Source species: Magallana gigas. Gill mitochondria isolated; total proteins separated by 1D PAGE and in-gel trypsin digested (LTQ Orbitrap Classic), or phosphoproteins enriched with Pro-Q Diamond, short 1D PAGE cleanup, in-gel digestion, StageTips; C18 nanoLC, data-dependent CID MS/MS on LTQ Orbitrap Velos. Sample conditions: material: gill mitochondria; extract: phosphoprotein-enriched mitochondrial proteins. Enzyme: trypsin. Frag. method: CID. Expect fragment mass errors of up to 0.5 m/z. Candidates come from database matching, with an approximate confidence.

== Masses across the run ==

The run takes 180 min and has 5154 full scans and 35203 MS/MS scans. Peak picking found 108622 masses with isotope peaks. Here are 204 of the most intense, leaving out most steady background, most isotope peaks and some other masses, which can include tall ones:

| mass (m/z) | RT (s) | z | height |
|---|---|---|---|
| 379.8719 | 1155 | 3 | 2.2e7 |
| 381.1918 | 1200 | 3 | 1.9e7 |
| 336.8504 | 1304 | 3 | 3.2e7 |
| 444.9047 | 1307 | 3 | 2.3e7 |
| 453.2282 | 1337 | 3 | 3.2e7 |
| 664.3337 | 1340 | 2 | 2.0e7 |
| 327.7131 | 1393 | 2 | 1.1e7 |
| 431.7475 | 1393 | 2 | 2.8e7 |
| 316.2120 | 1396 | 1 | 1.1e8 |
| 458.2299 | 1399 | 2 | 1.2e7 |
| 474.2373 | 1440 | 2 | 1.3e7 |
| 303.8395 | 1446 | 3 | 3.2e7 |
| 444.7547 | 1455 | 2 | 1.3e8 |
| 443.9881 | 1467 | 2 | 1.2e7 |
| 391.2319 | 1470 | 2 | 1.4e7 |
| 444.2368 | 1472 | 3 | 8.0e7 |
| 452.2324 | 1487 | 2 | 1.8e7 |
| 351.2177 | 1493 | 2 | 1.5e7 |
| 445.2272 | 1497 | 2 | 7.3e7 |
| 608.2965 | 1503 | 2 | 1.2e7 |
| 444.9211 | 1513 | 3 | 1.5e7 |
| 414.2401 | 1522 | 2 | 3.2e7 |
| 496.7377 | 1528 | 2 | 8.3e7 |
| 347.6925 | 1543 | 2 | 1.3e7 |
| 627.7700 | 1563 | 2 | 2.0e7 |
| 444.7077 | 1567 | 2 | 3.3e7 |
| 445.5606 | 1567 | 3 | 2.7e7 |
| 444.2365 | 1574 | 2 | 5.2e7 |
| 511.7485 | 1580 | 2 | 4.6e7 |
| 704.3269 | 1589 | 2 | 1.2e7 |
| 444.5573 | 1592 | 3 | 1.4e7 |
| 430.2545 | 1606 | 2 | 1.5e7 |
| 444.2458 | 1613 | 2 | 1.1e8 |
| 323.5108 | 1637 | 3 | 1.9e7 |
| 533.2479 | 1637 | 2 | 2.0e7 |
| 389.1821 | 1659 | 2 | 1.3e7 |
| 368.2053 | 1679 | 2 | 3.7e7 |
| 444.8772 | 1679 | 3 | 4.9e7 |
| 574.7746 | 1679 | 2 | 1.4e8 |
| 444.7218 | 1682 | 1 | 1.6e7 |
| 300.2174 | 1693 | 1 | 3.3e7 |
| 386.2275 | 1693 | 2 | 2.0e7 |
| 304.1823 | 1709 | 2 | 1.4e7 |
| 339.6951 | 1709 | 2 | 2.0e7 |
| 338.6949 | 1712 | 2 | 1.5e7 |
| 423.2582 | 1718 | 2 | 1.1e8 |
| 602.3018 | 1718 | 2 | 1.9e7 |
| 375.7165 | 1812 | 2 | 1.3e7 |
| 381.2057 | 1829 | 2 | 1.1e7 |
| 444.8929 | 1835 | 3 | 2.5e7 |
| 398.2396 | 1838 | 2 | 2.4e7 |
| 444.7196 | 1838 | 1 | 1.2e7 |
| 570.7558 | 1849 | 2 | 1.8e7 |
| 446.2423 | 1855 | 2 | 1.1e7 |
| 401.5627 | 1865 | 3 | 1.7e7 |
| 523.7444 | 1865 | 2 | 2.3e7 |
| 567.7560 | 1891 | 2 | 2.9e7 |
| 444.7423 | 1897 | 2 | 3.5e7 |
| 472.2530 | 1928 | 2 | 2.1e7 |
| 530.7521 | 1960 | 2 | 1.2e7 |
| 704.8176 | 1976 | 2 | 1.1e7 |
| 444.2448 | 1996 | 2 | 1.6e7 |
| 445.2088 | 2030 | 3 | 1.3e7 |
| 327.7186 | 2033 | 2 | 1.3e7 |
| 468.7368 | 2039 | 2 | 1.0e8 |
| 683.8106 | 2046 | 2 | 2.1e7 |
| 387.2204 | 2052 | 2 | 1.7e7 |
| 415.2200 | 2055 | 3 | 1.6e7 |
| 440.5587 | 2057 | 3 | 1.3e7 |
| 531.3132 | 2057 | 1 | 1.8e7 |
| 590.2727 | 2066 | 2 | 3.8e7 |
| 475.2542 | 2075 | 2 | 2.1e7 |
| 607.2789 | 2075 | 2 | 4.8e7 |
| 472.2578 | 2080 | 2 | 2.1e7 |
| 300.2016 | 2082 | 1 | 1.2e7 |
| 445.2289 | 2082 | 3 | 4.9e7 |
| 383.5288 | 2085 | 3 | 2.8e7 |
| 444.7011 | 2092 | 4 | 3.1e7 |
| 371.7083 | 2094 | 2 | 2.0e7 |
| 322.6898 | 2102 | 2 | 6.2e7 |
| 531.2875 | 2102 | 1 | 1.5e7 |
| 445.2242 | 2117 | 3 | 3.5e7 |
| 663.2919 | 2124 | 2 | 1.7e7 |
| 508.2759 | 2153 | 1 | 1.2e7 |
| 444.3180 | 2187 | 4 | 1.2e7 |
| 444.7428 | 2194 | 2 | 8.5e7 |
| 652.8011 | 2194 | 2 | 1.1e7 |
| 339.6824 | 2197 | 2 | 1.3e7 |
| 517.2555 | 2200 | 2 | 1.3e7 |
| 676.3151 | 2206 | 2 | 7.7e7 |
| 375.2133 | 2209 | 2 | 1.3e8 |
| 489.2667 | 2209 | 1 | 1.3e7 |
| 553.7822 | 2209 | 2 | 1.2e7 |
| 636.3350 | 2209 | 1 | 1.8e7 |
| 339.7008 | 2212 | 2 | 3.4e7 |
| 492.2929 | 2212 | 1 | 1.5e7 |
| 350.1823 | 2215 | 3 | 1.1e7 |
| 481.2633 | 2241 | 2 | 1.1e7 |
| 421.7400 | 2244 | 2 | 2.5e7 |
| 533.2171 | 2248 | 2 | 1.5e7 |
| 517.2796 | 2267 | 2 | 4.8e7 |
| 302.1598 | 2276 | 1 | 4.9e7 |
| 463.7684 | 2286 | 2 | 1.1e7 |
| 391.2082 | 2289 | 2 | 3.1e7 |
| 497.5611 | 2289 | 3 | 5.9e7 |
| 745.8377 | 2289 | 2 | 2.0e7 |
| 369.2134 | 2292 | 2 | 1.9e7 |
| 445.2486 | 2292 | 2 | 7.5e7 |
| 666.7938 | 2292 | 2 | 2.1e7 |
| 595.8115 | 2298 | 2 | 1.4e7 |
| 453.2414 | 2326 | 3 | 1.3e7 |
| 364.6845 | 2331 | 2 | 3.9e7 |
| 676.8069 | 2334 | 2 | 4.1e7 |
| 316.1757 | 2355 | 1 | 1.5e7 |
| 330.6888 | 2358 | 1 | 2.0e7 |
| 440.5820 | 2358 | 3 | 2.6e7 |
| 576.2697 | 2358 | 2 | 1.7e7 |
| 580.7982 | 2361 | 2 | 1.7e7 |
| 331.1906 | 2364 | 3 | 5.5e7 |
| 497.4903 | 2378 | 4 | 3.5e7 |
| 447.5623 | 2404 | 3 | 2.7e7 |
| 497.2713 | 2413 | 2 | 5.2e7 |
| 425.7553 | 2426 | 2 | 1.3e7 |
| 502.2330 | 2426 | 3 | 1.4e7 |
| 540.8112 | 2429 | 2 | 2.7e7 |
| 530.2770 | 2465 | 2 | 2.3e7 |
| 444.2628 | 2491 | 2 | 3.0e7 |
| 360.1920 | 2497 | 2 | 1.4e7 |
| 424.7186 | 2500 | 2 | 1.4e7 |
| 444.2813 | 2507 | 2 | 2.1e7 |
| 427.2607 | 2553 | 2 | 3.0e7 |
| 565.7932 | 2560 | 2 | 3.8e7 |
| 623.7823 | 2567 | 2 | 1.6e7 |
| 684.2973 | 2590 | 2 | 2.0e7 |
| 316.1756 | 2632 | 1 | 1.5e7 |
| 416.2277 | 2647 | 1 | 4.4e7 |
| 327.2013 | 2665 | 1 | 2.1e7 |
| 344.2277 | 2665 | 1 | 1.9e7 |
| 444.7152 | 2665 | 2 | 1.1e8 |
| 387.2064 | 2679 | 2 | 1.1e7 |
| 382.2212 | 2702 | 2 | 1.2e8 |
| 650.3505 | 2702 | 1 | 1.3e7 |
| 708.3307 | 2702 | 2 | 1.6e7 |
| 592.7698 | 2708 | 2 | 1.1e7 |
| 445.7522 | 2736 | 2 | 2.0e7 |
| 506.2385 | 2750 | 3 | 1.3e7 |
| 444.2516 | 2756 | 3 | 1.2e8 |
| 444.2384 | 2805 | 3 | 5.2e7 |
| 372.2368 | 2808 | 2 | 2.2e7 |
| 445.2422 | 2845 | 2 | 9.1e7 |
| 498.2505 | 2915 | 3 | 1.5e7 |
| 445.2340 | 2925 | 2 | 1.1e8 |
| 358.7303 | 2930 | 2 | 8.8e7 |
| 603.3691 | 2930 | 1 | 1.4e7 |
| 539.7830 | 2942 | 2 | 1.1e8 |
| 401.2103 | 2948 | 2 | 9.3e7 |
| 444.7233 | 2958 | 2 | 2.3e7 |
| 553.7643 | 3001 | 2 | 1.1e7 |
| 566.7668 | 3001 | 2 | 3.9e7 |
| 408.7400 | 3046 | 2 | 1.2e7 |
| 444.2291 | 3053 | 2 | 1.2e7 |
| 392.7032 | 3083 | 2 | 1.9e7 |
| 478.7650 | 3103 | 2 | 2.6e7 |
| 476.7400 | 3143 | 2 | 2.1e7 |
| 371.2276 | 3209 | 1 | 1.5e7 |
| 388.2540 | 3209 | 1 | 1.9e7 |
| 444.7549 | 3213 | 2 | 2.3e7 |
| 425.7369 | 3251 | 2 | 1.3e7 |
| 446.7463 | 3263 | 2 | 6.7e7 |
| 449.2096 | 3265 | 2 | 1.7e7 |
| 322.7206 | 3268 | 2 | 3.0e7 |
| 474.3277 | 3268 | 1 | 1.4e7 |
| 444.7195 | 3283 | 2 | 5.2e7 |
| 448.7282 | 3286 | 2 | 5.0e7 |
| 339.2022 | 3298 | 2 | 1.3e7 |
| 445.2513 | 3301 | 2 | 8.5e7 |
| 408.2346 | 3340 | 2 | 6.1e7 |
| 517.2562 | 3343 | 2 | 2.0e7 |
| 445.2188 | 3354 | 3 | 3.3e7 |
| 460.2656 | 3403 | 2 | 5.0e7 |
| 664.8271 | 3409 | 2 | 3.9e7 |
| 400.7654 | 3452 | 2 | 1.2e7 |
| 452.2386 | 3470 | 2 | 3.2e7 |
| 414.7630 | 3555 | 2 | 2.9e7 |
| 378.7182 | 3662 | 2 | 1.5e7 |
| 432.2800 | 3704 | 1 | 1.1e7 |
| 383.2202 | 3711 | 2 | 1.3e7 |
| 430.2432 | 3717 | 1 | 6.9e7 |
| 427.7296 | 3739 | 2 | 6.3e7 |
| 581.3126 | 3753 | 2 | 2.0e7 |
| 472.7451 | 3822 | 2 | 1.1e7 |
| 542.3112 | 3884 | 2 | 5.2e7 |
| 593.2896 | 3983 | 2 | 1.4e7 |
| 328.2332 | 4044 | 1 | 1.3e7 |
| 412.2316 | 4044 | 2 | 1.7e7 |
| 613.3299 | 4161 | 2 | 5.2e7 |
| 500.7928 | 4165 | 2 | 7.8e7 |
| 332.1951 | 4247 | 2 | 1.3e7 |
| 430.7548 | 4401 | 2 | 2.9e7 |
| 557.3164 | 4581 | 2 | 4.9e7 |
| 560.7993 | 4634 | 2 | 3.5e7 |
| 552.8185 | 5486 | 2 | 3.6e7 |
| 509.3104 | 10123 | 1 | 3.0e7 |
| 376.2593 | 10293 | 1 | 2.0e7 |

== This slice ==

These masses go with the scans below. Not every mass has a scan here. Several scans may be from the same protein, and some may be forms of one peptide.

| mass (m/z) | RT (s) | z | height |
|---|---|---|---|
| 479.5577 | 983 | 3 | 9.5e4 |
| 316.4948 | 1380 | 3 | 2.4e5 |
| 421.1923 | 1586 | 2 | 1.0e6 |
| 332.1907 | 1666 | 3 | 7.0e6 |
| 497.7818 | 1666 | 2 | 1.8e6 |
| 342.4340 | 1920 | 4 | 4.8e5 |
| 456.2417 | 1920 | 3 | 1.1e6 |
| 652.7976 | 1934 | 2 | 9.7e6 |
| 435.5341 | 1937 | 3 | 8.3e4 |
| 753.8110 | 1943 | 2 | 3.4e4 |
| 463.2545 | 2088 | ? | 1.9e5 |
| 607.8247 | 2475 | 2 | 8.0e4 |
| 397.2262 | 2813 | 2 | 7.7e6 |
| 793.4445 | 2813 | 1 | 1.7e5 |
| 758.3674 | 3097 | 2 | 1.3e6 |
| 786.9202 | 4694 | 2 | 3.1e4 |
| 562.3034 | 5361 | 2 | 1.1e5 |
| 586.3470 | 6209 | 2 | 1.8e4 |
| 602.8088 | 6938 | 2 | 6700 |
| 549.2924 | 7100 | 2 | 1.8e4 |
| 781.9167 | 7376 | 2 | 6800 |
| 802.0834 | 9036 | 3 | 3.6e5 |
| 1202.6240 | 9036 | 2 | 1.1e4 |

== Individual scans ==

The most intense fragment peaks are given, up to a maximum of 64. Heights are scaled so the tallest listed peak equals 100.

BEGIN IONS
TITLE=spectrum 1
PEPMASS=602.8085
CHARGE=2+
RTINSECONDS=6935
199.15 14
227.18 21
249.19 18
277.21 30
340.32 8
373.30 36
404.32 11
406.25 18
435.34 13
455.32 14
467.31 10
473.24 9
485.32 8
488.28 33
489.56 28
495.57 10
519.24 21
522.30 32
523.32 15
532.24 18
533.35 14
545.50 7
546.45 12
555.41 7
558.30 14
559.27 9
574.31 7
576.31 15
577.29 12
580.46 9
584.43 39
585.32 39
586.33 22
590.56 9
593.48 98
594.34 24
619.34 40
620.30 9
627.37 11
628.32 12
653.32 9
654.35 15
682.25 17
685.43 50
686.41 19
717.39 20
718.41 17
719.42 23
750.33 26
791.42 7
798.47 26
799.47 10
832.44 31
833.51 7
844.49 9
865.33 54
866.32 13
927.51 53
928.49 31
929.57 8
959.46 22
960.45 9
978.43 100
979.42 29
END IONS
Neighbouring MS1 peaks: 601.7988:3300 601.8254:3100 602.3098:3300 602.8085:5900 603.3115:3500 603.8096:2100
Assignments:
m/z 199.15: a2
m/z 227.18: b2
m/z 340.32: b3
m/z 373.30: y3
m/z 455.32: b4
m/z 488.28: y4
m/z 546.45: y9++
m/z 558.30: a5
m/z 593.48: prec-H2O++
m/z 619.34: y5
m/z 620.30: y5 M+1
m/z 717.39: b6
m/z 750.33: y6
m/z 832.44: b7
m/z 833.51: b7 M+1
m/z 865.33: y7
m/z 866.32: y7 M+1
m/z 978.43: y8
m/z 979.42: y8 M+1
ID: ILLDMMDPTR
Estimated probability: 99%
Protein: AAA+ ATPase domain-containing protein (A0A8W8JUX1, Magallana gigas)

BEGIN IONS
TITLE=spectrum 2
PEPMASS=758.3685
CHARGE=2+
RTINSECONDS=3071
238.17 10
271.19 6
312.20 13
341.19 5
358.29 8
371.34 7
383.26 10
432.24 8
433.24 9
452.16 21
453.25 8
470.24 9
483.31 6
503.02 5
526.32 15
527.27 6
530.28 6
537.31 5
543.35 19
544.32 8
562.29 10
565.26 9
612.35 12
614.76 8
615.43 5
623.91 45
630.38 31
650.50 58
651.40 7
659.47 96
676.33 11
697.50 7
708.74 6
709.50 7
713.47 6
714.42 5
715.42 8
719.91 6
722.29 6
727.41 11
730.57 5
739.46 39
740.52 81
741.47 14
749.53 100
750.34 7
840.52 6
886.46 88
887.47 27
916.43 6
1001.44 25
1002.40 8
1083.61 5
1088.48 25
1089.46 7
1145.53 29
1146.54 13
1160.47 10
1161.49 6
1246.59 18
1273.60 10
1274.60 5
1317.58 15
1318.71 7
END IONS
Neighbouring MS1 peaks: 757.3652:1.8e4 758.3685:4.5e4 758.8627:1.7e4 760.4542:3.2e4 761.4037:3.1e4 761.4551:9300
Assignments:
m/z 371.34: b4
m/z 433.24: y3
m/z 562.29: y4
m/z 612.35: b7-H2O
m/z 614.76: y11-H2O++
m/z 623.91: y11++
m/z 630.38: b7
m/z 650.50: y12-H2O++
m/z 659.47: y12++
m/z 676.33: y5
m/z 727.41: b8
m/z 749.53: prec-H2O++
m/z 840.52: b9
m/z 886.46: y7
m/z 887.47: y7 M+1
m/z 1001.44: y8
m/z 1002.40: y8 M+1
m/z 1083.61: b11
m/z 1088.48: y9
m/z 1089.46: y9 M+1
m/z 1145.53: y10
m/z 1146.54: y10 M+1
m/z 1246.59: y11
m/z 1317.58: y12
m/z 1318.71: y12 M+1
ID: VVATGSDPLNEEER
Estimated probability: 99%
Protein: 14-3-3 protein gamma (CGI_10012556, K1PPQ1, Magallana gigas)

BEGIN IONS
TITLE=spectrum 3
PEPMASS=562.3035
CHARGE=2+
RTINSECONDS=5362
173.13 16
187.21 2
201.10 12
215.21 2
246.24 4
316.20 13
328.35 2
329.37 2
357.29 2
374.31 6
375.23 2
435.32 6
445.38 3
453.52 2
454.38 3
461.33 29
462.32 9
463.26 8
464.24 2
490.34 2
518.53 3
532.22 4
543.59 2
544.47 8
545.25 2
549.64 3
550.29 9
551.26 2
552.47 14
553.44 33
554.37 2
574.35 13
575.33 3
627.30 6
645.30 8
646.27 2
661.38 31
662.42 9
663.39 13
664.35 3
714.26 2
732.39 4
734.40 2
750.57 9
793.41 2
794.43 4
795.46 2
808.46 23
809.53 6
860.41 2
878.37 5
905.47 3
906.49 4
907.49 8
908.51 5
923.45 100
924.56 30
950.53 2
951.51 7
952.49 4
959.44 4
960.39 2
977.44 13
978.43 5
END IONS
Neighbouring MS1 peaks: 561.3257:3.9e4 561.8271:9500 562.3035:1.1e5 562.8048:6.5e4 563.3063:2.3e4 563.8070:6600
Assignments:
m/z 173.13: a2
m/z 201.10: b2
m/z 246.24: y2
m/z 316.20: b3
m/z 357.29: y3-NH3
m/z 374.31: y3
m/z 375.23: y3 M+1
m/z 435.32: a4
m/z 461.33: y4
m/z 462.32: y4 M+1
m/z 463.26: b4
m/z 464.24: b4 M+1
m/z 532.22: b5-H2O
m/z 550.29: b5
m/z 551.26: b5 M+1
m/z 553.44: prec-H2O++
m/z 574.35: y5
m/z 575.33: y5 M+1
m/z 645.30: b6-H2O
m/z 646.27: b6-H2O M+1
m/z 661.38: y6
m/z 662.42: y6 M+1
m/z 663.39: b6
m/z 664.35: b6 M+1
m/z 732.39: b7-H2O
m/z 808.46: y7
m/z 809.53: y7 M+1
m/z 860.41: b8-H2O
m/z 878.37: b8
m/z 905.47: y8-H2O
m/z 906.49: y8-NH3
m/z 923.45: y8
m/z 924.56: y8 M+1
m/z 959.44: b9-H2O
m/z 977.44: b9
m/z 978.43: b9 M+1
ID: SIDFSLSQVK
Estimated probability: 99%
Protein: Uncharacterized protein (CGI_10026212, K1RDP7, Magallana gigas)

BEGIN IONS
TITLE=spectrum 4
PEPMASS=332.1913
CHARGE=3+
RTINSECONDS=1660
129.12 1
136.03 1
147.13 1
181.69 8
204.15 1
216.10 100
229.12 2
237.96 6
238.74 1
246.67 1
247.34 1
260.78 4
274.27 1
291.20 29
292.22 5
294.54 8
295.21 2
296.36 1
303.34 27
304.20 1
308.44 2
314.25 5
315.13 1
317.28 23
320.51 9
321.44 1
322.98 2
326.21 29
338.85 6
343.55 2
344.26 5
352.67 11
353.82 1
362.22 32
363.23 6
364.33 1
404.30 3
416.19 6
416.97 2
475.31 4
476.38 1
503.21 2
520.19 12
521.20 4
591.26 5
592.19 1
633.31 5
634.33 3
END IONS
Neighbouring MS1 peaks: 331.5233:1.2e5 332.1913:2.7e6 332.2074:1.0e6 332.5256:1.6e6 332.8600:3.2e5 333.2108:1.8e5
Assignments:
m/z 181.69: y4++
m/z 229.12: y5-H2O++
m/z 260.78: b4++
m/z 291.20: y3
m/z 292.22: b2
m/z 317.28: b5++
m/z 326.21: prec-H2O+++
m/z 352.67: b6++ or y7++
m/z 362.22: y4
m/z 475.31: y5
m/z 476.38: y5 M+1
m/z 520.19: b4
m/z 521.20: b4 M+1
m/z 633.31: b5
ID: YKVEIASGK
Estimated probability: 99%
Protein: 14-3-3 protein gamma (CGI_10012556, K1PPQ1, Magallana gigas)

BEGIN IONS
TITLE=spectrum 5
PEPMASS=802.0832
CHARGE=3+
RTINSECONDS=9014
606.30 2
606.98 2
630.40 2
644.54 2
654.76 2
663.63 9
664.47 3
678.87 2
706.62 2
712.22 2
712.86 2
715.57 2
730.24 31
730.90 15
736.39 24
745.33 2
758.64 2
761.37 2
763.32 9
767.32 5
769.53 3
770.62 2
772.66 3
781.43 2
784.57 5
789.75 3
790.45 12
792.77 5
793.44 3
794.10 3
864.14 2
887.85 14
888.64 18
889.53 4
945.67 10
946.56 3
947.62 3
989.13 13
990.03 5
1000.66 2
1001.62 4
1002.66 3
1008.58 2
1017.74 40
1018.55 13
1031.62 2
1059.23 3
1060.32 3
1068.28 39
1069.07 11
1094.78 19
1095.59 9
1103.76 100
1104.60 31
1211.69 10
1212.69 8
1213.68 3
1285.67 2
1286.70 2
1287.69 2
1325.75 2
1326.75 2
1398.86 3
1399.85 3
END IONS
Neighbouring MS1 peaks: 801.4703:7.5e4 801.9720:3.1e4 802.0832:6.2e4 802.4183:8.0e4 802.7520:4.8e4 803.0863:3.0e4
Assignments:
m/z 606.98: b12++
m/z 730.24: y20-H2O+++
m/z 736.39: y20+++
m/z 793.44: y7
m/z 887.85: y15++
m/z 945.67: y16++
m/z 989.13: y17++
m/z 1017.74: y18++
m/z 1068.28: y19++
m/z 1094.78: y20-H2O++
m/z 1103.76: y20++
ID: VVATGSDPLNEEERNLLSVAYK
Estimated probability: 90%
Protein: 14-3-3 protein gamma (CGI_10012556, K1PPQ1, Magallana gigas)

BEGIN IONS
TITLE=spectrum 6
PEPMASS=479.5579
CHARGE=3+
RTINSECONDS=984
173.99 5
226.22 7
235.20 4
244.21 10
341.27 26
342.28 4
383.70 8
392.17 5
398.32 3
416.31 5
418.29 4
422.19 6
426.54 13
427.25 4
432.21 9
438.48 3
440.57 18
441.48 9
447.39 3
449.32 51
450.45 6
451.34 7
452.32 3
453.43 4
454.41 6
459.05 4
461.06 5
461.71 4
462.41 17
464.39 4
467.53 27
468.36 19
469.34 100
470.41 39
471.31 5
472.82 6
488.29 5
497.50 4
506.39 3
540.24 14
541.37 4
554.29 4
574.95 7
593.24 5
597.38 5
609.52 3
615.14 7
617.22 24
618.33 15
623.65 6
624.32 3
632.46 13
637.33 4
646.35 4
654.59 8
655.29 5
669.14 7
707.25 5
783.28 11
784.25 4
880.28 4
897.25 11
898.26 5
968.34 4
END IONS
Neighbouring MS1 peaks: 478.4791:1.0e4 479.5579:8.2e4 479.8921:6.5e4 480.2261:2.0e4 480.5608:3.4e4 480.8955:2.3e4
Assignments:
m/z 173.99: b1
m/z 244.21: y2
m/z 392.17: b6++
m/z 440.57: b7-H2O++ or b7-NH3++
m/z 449.32: b7++
m/z 451.34: y4-H2O
m/z 469.34: y4
m/z 470.41: y4 M+1
m/z 506.39: y9++
m/z 540.24: y5
m/z 541.37: y5 M+1
m/z 574.95: y10++
m/z 597.38: b10++
m/z 632.46: y11++
m/z 654.59: y6
m/z 669.14: b5
m/z 783.28: b6
m/z 784.25: b6 M+1
m/z 897.25: b7
m/z 898.26: b7 M+1
m/z 968.34: b8
ID: [Acetyl]-MDHENNNAPKPK
Estimated probability: 99%
Protein: Magnesium-dependent phosphatase 1 (CGI_10021417, K1QJF0, Magallana gigas)

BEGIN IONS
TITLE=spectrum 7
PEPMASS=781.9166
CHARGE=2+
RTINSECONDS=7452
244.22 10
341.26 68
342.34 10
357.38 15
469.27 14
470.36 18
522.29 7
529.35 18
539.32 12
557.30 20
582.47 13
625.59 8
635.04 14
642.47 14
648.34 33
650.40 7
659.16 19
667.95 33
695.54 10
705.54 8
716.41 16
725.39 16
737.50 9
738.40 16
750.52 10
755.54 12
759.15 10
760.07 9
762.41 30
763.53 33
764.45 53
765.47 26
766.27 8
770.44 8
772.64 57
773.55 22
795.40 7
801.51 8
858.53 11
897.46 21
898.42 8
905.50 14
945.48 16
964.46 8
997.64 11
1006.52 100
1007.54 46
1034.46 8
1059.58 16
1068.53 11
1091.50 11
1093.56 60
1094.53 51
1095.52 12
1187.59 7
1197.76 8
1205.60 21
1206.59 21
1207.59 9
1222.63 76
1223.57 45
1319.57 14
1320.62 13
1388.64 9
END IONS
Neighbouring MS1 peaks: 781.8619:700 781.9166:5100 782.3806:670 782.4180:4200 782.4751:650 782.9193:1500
Assignments:
m/z 244.22: y2
m/z 341.26: y3
m/z 469.27: y4
m/z 582.47: y5
m/z 667.95: y11++
m/z 695.54: y6
m/z 705.54: b6
m/z 772.64: prec-H2O++
m/z 858.53: y7
m/z 945.48: y8
m/z 964.46: b8-NH3
m/z 1059.58: y9
m/z 1187.59: y10
m/z 1205.60: b10-NH3
m/z 1222.63: b10
m/z 1223.57: b10 M+1
m/z 1319.57: b11
m/z 1320.62: b11 M+1
ID: DLFQNSYLLQPPK
Estimated probability: 98%
Protein: AAA+ ATPase domain-containing protein (A0A8W8JUX1, Magallana gigas)

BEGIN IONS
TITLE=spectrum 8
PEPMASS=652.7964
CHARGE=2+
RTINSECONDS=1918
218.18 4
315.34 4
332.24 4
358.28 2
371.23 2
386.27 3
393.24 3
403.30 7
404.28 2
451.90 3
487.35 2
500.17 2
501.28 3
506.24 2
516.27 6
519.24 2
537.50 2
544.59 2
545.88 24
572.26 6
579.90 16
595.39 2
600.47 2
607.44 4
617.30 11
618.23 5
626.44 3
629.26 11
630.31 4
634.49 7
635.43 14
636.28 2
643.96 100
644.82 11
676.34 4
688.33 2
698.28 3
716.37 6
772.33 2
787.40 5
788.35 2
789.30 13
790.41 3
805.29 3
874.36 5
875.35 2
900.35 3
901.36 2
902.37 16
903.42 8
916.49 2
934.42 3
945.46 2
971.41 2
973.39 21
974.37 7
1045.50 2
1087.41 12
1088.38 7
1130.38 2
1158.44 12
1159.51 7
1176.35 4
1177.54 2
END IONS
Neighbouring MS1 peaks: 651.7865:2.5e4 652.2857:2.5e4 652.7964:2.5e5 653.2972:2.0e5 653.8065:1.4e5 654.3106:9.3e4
Assignments:
m/z 218.18: y2
m/z 332.24: y3
m/z 371.23: b3
m/z 500.17: b4
m/z 516.27: y5
m/z 545.88: y9++
m/z 579.90: b10++
m/z 629.26: b5
m/z 630.31: b5 M+1
m/z 643.96: prec-H2O++
m/z 676.34: y6
m/z 772.33: b6-NH3
m/z 787.40: y7-H2O
m/z 789.30: b6
m/z 790.41: b6 M+1
m/z 805.29: y7
m/z 874.36: a7
m/z 902.37: b7
m/z 903.42: b7 M+1
m/z 916.49: y8-H2O
m/z 934.42: y8
m/z 973.39: b8
m/z 974.37: b8 M+1
m/z 1087.41: b9
m/z 1088.38: b9 M+1
m/z 1158.44: b10
m/z 1159.51: b10 M+1
ID: [Acetyl]-GDREEC[Carbamidomethyl]IANAK
Estimated probability: 99%
Protein: 14-3-3 protein gamma (CGI_10012556, K1PPQ1, Magallana gigas)

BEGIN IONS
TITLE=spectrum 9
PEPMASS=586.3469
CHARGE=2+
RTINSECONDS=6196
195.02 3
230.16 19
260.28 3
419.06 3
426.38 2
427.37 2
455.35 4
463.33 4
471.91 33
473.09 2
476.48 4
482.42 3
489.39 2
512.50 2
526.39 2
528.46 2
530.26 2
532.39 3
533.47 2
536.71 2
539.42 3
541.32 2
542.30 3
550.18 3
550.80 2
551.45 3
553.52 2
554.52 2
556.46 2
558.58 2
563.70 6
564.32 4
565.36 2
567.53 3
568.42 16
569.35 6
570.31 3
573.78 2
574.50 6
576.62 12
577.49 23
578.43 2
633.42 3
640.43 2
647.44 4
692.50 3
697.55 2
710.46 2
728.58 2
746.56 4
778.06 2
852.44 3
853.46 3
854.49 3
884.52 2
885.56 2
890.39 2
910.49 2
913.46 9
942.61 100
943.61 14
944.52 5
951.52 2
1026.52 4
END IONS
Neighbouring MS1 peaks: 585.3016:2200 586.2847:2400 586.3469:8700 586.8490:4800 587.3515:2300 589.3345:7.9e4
Assignments:
m/z 230.16: b2
m/z 426.38: b4
m/z 471.91: y8++
m/z 532.39: y4
m/z 539.42: b5
m/z 577.49: prec-H2O++
m/z 633.42: y5
m/z 640.43: b6
m/z 728.58: y6-H2O
m/z 746.56: y6
m/z 884.52: b8
m/z 942.61: y8
m/z 943.61: y8 M+1
ID: TQPVLTLMLR
Estimated probability: 99%
Protein: Carboxypeptidase D (CGI_10014999, K1R4Y6, Magallana gigas)

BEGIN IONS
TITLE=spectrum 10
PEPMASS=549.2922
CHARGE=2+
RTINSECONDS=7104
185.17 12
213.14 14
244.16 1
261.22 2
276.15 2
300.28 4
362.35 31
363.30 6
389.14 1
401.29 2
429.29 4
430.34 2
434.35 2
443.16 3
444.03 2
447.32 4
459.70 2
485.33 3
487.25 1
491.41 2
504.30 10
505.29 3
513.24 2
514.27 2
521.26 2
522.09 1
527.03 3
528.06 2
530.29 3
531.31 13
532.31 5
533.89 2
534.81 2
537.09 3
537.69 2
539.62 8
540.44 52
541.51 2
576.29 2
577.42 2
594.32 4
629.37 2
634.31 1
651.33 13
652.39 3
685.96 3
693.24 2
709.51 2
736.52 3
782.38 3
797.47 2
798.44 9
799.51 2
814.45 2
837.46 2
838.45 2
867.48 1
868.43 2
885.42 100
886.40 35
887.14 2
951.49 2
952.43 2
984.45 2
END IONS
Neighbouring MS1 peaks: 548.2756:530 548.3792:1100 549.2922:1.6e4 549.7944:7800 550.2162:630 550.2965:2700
Assignments:
m/z 185.17: a2
m/z 213.14: b2
m/z 261.22: y2
m/z 300.28: b3
m/z 504.30: y4
m/z 505.29: y4 M+1
m/z 540.44: prec-H2O++
m/z 576.29: b5-H2O
m/z 594.32: b5
m/z 651.33: y5 or b6
m/z 798.44: y6
m/z 799.51: y6 M+1
m/z 837.46: b7
m/z 885.42: y7
m/z 886.40: y7 M+1
ID: LVSFFGWNK
Estimated probability: 99%
Protein: Magnesium-dependent phosphatase 1 (CGI_10021417, K1QJF0, Magallana gigas)

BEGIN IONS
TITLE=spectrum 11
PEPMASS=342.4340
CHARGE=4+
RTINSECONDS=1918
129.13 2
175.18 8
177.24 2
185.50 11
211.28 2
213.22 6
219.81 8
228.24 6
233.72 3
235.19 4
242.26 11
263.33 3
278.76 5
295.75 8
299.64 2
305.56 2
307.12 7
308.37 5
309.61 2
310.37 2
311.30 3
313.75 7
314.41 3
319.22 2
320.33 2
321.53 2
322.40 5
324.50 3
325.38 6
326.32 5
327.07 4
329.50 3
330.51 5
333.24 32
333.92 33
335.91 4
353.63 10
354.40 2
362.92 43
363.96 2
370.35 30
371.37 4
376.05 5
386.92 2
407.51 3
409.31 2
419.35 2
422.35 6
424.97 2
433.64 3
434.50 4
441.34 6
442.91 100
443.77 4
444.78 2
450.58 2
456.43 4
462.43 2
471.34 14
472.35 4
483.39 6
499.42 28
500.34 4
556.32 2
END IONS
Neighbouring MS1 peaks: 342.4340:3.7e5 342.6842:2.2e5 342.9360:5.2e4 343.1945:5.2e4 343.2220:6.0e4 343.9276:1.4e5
Assignments:
m/z 175.18: y1
m/z 185.50: b3++
m/z 242.26: b2 or b4++
m/z 333.24: y7+++
m/z 353.63: y5-H2O++
m/z 362.92: y5++
m/z 370.35: b3
m/z 371.37: b3 M+1
m/z 442.91: y6++
m/z 483.39: b4
m/z 499.42: y7++
ID: KLQLC[Carbamidomethyl]EEYKR
Estimated probability: 99%
Protein: 14-3-3 protein gamma (CGI_10012556, K1PPQ1, Magallana gigas)

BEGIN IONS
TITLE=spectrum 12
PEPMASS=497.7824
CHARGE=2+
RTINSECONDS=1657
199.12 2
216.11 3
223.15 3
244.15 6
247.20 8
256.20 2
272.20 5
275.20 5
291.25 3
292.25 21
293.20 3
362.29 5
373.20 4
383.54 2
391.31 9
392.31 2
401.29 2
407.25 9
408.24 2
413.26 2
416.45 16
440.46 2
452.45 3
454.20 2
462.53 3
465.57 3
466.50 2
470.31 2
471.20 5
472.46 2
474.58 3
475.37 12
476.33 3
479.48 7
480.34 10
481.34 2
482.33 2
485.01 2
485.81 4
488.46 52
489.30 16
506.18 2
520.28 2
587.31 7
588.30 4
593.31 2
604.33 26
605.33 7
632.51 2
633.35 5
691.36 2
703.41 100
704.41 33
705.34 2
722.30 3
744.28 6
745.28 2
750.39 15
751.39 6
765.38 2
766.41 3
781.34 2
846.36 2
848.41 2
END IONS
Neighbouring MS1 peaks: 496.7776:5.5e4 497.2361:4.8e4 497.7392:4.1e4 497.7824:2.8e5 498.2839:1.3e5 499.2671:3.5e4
The same neutral mass as scan 4, at another charge and at about the same time. The peaks in common include that scan's b2, b4, b5, y3, y4 and y5.
Assignments:
m/z 275.20: b2-NH3
m/z 291.25: y3
m/z 292.25: b2
m/z 362.29: y4
m/z 373.20: b3-H2O
m/z 391.31: b3
m/z 392.31: b3 M+1
m/z 407.25: y8-H2O++
m/z 416.45: y8++
m/z 475.37: y5
m/z 476.33: y5 M+1
m/z 488.46: prec-H2O++
m/z 520.28: b4
m/z 587.31: y6-NH3
m/z 588.30: y6-NH3 M+1
m/z 604.33: y6
m/z 605.33: y6 M+1
m/z 633.35: b5
m/z 703.41: y7
ID: YKVEIASGK
Estimated probability: 99%
Protein: 14-3-3 protein gamma (CGI_10012556, K1PPQ1, Magallana gigas)

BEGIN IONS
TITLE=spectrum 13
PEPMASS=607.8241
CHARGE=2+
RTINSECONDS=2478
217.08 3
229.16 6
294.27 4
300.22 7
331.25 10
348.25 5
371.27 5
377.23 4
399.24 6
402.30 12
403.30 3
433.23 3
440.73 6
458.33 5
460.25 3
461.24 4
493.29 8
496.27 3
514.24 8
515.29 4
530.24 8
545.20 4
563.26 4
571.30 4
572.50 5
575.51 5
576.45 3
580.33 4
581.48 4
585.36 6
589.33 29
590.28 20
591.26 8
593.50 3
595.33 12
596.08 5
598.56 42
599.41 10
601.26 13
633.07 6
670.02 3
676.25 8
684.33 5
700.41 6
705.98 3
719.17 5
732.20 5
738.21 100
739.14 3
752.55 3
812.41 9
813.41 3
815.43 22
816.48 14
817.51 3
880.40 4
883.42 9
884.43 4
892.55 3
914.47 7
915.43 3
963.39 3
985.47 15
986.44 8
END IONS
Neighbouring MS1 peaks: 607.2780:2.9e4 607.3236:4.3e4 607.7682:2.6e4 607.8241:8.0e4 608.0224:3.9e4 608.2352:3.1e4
Assignments:
m/z 217.08: y2-NH3
m/z 229.16: b2
m/z 300.22: b3
m/z 331.25: y3
m/z 371.27: a4
m/z 399.24: b4
m/z 402.30: y4
m/z 403.30: y4 M+1
m/z 493.29: y10++
m/z 496.27: b5-H2O
m/z 514.24: b5
m/z 515.29: b5 M+1
m/z 530.24: y5
m/z 585.36: a6
m/z 595.33: b6-H2O
m/z 598.56: prec-H2O++
m/z 601.26: y6
m/z 684.33: b7
m/z 700.41: y7
m/z 812.41: b8
m/z 813.41: b8 M+1
m/z 815.43: y8
m/z 816.48: y8 M+1
m/z 883.42: b9
m/z 884.43: b9 M+1
m/z 914.47: y9
m/z 915.43: y9 M+1
m/z 963.39: b10-NH3
m/z 985.47: y10
m/z 986.44: y10 M+1
ID: VEAVDVAQAPSK isolated at M+1
Estimated probability: 99%
Protein: AAA+ ATPase domain-containing protein (A0A8W8JUX1, Magallana gigas)

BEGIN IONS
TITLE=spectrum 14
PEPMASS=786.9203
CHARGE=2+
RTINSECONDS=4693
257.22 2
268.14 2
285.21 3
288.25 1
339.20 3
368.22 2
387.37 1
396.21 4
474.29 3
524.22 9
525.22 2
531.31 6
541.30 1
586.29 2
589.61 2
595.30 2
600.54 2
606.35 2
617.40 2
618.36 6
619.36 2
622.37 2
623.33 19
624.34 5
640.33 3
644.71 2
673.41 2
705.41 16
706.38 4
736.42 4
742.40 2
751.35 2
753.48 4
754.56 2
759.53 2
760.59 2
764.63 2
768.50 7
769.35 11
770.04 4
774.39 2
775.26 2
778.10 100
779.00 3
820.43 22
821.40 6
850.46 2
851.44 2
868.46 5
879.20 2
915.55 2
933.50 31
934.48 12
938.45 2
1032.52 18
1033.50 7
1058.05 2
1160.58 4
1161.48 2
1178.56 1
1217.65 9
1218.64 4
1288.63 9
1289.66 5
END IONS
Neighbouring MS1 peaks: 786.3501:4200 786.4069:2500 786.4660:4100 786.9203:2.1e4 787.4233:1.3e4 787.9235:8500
Assignments:
m/z 268.14: b3-NH3
m/z 285.21: b3
m/z 288.25: y2
m/z 339.20: b4-NH3
m/z 396.21: b5-NH3
m/z 474.29: y4
m/z 524.22: b6-NH3
m/z 525.22: b6-NH3 M+1
m/z 531.31: y5
m/z 618.36: y6
m/z 619.36: y6 M+1
m/z 623.33: b7-NH3
m/z 624.34: b7-NH3 M+1
m/z 640.33: b7
m/z 705.41: y7
m/z 706.38: y7 M+1
m/z 736.42: b8-NH3
m/z 753.48: b8
m/z 754.56: b8 M+1
m/z 778.10: prec-H2O++
m/z 820.43: y8
m/z 821.40: y8 M+1
m/z 868.46: b9
m/z 933.50: y9
m/z 934.48: y9 M+1
m/z 938.45: b10-NH3
m/z 1032.52: y10
m/z 1033.50: y10 M+1
m/z 1160.58: y11
m/z 1161.48: y11 M+1
m/z 1217.65: y12
m/z 1218.64: y12 M+1
m/z 1288.63: y13
m/z 1289.66: y13 M+1
ID: QGVAGQVLDSSGSVIR
Estimated probability: 99%
Protein: Carboxypeptidase D (CGI_10014999, K1R4Y6, Magallana gigas)

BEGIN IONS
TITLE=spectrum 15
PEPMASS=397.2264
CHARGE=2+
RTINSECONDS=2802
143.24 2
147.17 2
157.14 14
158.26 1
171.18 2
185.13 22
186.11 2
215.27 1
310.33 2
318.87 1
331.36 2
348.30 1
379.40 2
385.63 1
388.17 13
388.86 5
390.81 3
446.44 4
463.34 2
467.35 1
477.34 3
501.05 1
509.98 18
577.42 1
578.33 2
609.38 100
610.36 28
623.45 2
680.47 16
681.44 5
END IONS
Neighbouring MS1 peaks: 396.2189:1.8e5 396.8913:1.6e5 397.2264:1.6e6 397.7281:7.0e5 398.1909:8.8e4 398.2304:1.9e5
Assignments:
m/z 147.17: y1
m/z 157.14: a2
m/z 185.13: b2
m/z 331.36: y3
m/z 388.17: prec-H2O++
m/z 446.44: y4
m/z 463.34: b4
m/z 609.38: y5
m/z 610.36: y5 M+1
m/z 680.47: y6
m/z 681.44: y6 M+1
ID: LAYDIAK
Estimated probability: 99%
Protein: 14-3-3 protein gamma (CGI_10012556, K1PPQ1, Magallana gigas)

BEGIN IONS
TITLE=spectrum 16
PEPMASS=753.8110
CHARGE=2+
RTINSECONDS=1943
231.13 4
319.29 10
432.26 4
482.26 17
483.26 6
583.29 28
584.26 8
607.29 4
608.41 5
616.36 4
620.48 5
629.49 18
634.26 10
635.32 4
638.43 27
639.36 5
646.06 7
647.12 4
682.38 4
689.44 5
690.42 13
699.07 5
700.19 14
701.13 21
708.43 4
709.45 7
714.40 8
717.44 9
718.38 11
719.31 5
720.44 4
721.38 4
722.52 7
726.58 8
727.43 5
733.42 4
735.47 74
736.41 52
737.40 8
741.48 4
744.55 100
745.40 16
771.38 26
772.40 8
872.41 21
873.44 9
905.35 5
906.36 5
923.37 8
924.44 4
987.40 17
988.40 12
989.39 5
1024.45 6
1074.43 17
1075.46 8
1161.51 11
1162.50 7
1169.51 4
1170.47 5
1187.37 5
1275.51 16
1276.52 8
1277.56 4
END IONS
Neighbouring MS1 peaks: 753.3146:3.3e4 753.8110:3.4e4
Assignments:
m/z 231.13: b2
m/z 319.29: y3
m/z 432.26: b4
m/z 482.26: y4
m/z 483.26: y4 M+1
m/z 583.29: y5
m/z 584.26: y5 M+1
m/z 616.36: b6-H2O
m/z 629.49: y12-H2O++
m/z 634.26: b6
m/z 635.32: b6 M+1
m/z 638.43: y12++
m/z 714.40: y6
m/z 735.47: b7
m/z 744.55: prec-H2O++
m/z 771.38: y7
m/z 772.40: y7 M+1
m/z 872.41: y8
m/z 873.44: y8 M+1
m/z 905.35: b9-H2O
m/z 906.36: b9-NH3
m/z 923.37: b9
m/z 924.44: b9 M+1
m/z 987.40: y9
m/z 988.40: y9 M+1
m/z 1024.45: b10
m/z 1074.43: y10
m/z 1075.46: y10 M+1
m/z 1161.51: y11
m/z 1162.50: y11 M+1
m/z 1169.51: b11-H2O
m/z 1170.47: b11-NH3
m/z 1187.37: b11
m/z 1275.51: y12
m/z 1276.52: y12 M+1
ID: TENSSDTGMTYGSR isolated at M+1
Estimated probability: 99%
Protein: CUB domain-containing protein (A0A8W8M7K4, Magallana gigas)

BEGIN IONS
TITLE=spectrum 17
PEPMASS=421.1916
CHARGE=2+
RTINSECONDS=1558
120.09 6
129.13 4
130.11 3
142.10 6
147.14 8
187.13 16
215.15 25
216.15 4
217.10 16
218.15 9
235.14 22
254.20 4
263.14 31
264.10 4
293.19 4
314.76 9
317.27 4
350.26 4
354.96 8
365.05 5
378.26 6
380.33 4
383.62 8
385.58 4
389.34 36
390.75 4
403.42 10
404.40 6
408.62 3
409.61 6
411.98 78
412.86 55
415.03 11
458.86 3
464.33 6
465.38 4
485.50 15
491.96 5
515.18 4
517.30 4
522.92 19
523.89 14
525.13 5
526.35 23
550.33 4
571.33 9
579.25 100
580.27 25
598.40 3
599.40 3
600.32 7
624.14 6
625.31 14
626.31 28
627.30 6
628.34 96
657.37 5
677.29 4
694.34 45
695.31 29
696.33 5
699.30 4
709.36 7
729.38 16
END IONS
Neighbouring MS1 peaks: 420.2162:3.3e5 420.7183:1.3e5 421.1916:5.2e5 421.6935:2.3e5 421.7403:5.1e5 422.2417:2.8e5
Assignments:
m/z 129.13: y1-H2O
m/z 147.14: y1
m/z 218.15: y2
m/z 235.14: a2
m/z 263.14: b2
m/z 317.27: y3
m/z 378.26: b3
m/z 411.98: prec-H2O++
m/z 464.33: y4
m/z 579.25: y5
m/z 580.27: y5 M+1
m/z 694.34: y6
m/z 695.31: b6
m/z 696.33: b6 M+1
ID: FDDM[Oxidation]VAK
Estimated probability: 99%
Protein: 14-3-3 protein gamma (CGI_10012556, K1PPQ1, Magallana gigas)

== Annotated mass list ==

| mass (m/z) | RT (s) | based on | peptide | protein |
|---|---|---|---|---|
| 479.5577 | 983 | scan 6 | [Acetyl]-MDHENNNAPKPK | Magnesium-dependent phosphatase 1 (K1QJF0) |
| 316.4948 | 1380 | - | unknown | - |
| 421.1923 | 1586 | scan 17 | FDDM[Oxidation]VAK | 14-3-3 protein gamma (K1PPQ1) |
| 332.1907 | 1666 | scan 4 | YKVEIASGK | 14-3-3 protein gamma (K1PPQ1) |
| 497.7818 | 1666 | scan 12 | YKVEIASGK | 14-3-3 protein gamma (K1PPQ1) |
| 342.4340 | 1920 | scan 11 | KLQLC[Carbamidomethyl]EEYKR | 14-3-3 protein gamma (K1PPQ1) |
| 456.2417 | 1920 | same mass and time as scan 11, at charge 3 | KLQLC[Carbamidomethyl]EEYKR | 14-3-3 protein gamma (K1PPQ1) |
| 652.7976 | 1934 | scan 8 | [Acetyl]-GDREEC[Carbamidomethyl]IANAK | 14-3-3 protein gamma (K1PPQ1) |
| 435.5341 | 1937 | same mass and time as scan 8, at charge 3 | [Acetyl]-GDREEC[Carbamidomethyl]IANAK | 14-3-3 protein gamma (K1PPQ1) |
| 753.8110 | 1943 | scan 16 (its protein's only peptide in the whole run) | TENSSDTGMTYGSR isolated at M+1 | CUB domain-containing protein (A0A8W8M7K4) (rests on one peptide) |
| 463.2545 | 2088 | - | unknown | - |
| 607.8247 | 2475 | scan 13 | VEAVDVAQAPSK isolated at M+1 | AAA+ ATPase domain-containing protein (A0A8W8JUX1) |
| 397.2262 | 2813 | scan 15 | LAYDIAK | 14-3-3 protein gamma (K1PPQ1) |
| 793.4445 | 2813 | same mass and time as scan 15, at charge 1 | LAYDIAK | 14-3-3 protein gamma (K1PPQ1) |
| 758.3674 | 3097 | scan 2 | VVATGSDPLNEEER | 14-3-3 protein gamma (K1PPQ1) |
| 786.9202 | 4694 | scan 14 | QGVAGQVLDSSGSVIR | Carboxypeptidase D (K1R4Y6) |
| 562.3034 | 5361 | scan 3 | SIDFSLSQVK | Uncharacterized protein (K1RDP7) |
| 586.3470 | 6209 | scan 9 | TQPVLTLMLR | Carboxypeptidase D (K1R4Y6) |
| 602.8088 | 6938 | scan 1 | ILLDMMDPTR | AAA+ ATPase domain-containing protein (A0A8W8JUX1) |
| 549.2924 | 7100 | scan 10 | LVSFFGWNK | Magnesium-dependent phosphatase 1 (K1QJF0) |
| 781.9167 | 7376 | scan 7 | DLFQNSYLLQPPK | AAA+ ATPase domain-containing protein (A0A8W8JUX1) |
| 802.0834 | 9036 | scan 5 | VVATGSDPLNEEERNLLSVAYK | 14-3-3 protein gamma (K1PPQ1) |
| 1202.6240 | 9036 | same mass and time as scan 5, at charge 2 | VVATGSDPLNEEERNLLSVAYK | 14-3-3 protein gamma (K1PPQ1) |

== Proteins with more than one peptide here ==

- Scans 1, 7 and 13: 3 peptides of AAA+ ATPase domain-containing protein (A0A8W8JUX1, Magallana gigas). These scans cover residues 23-34, 58-67 and 137-149 of its 384 residues.
- Scans 2, 4, 5, 8, 11, 12, 15 and 17: 7 peptides of 14-3-3 protein gamma (CGI_10012556, K1PPQ1, Magallana gigas). These scans cover residues 2-12, 20-26, 29-50, 79-88, 133-141 and 157-163 of its 251 residues.
- Scans 6 and 10: 2 peptides of Magnesium-dependent phosphatase 1 (CGI_10021417, K1QJF0, Magallana gigas). These scans cover residues 1-12 and 122-130 of its 307 residues.
- Scans 9 and 14: 2 peptides of Carboxypeptidase D (CGI_10014999, K1R4Y6, Magallana gigas). These scans cover residues 1146-1161 and 1389-1398 of its 1793 residues.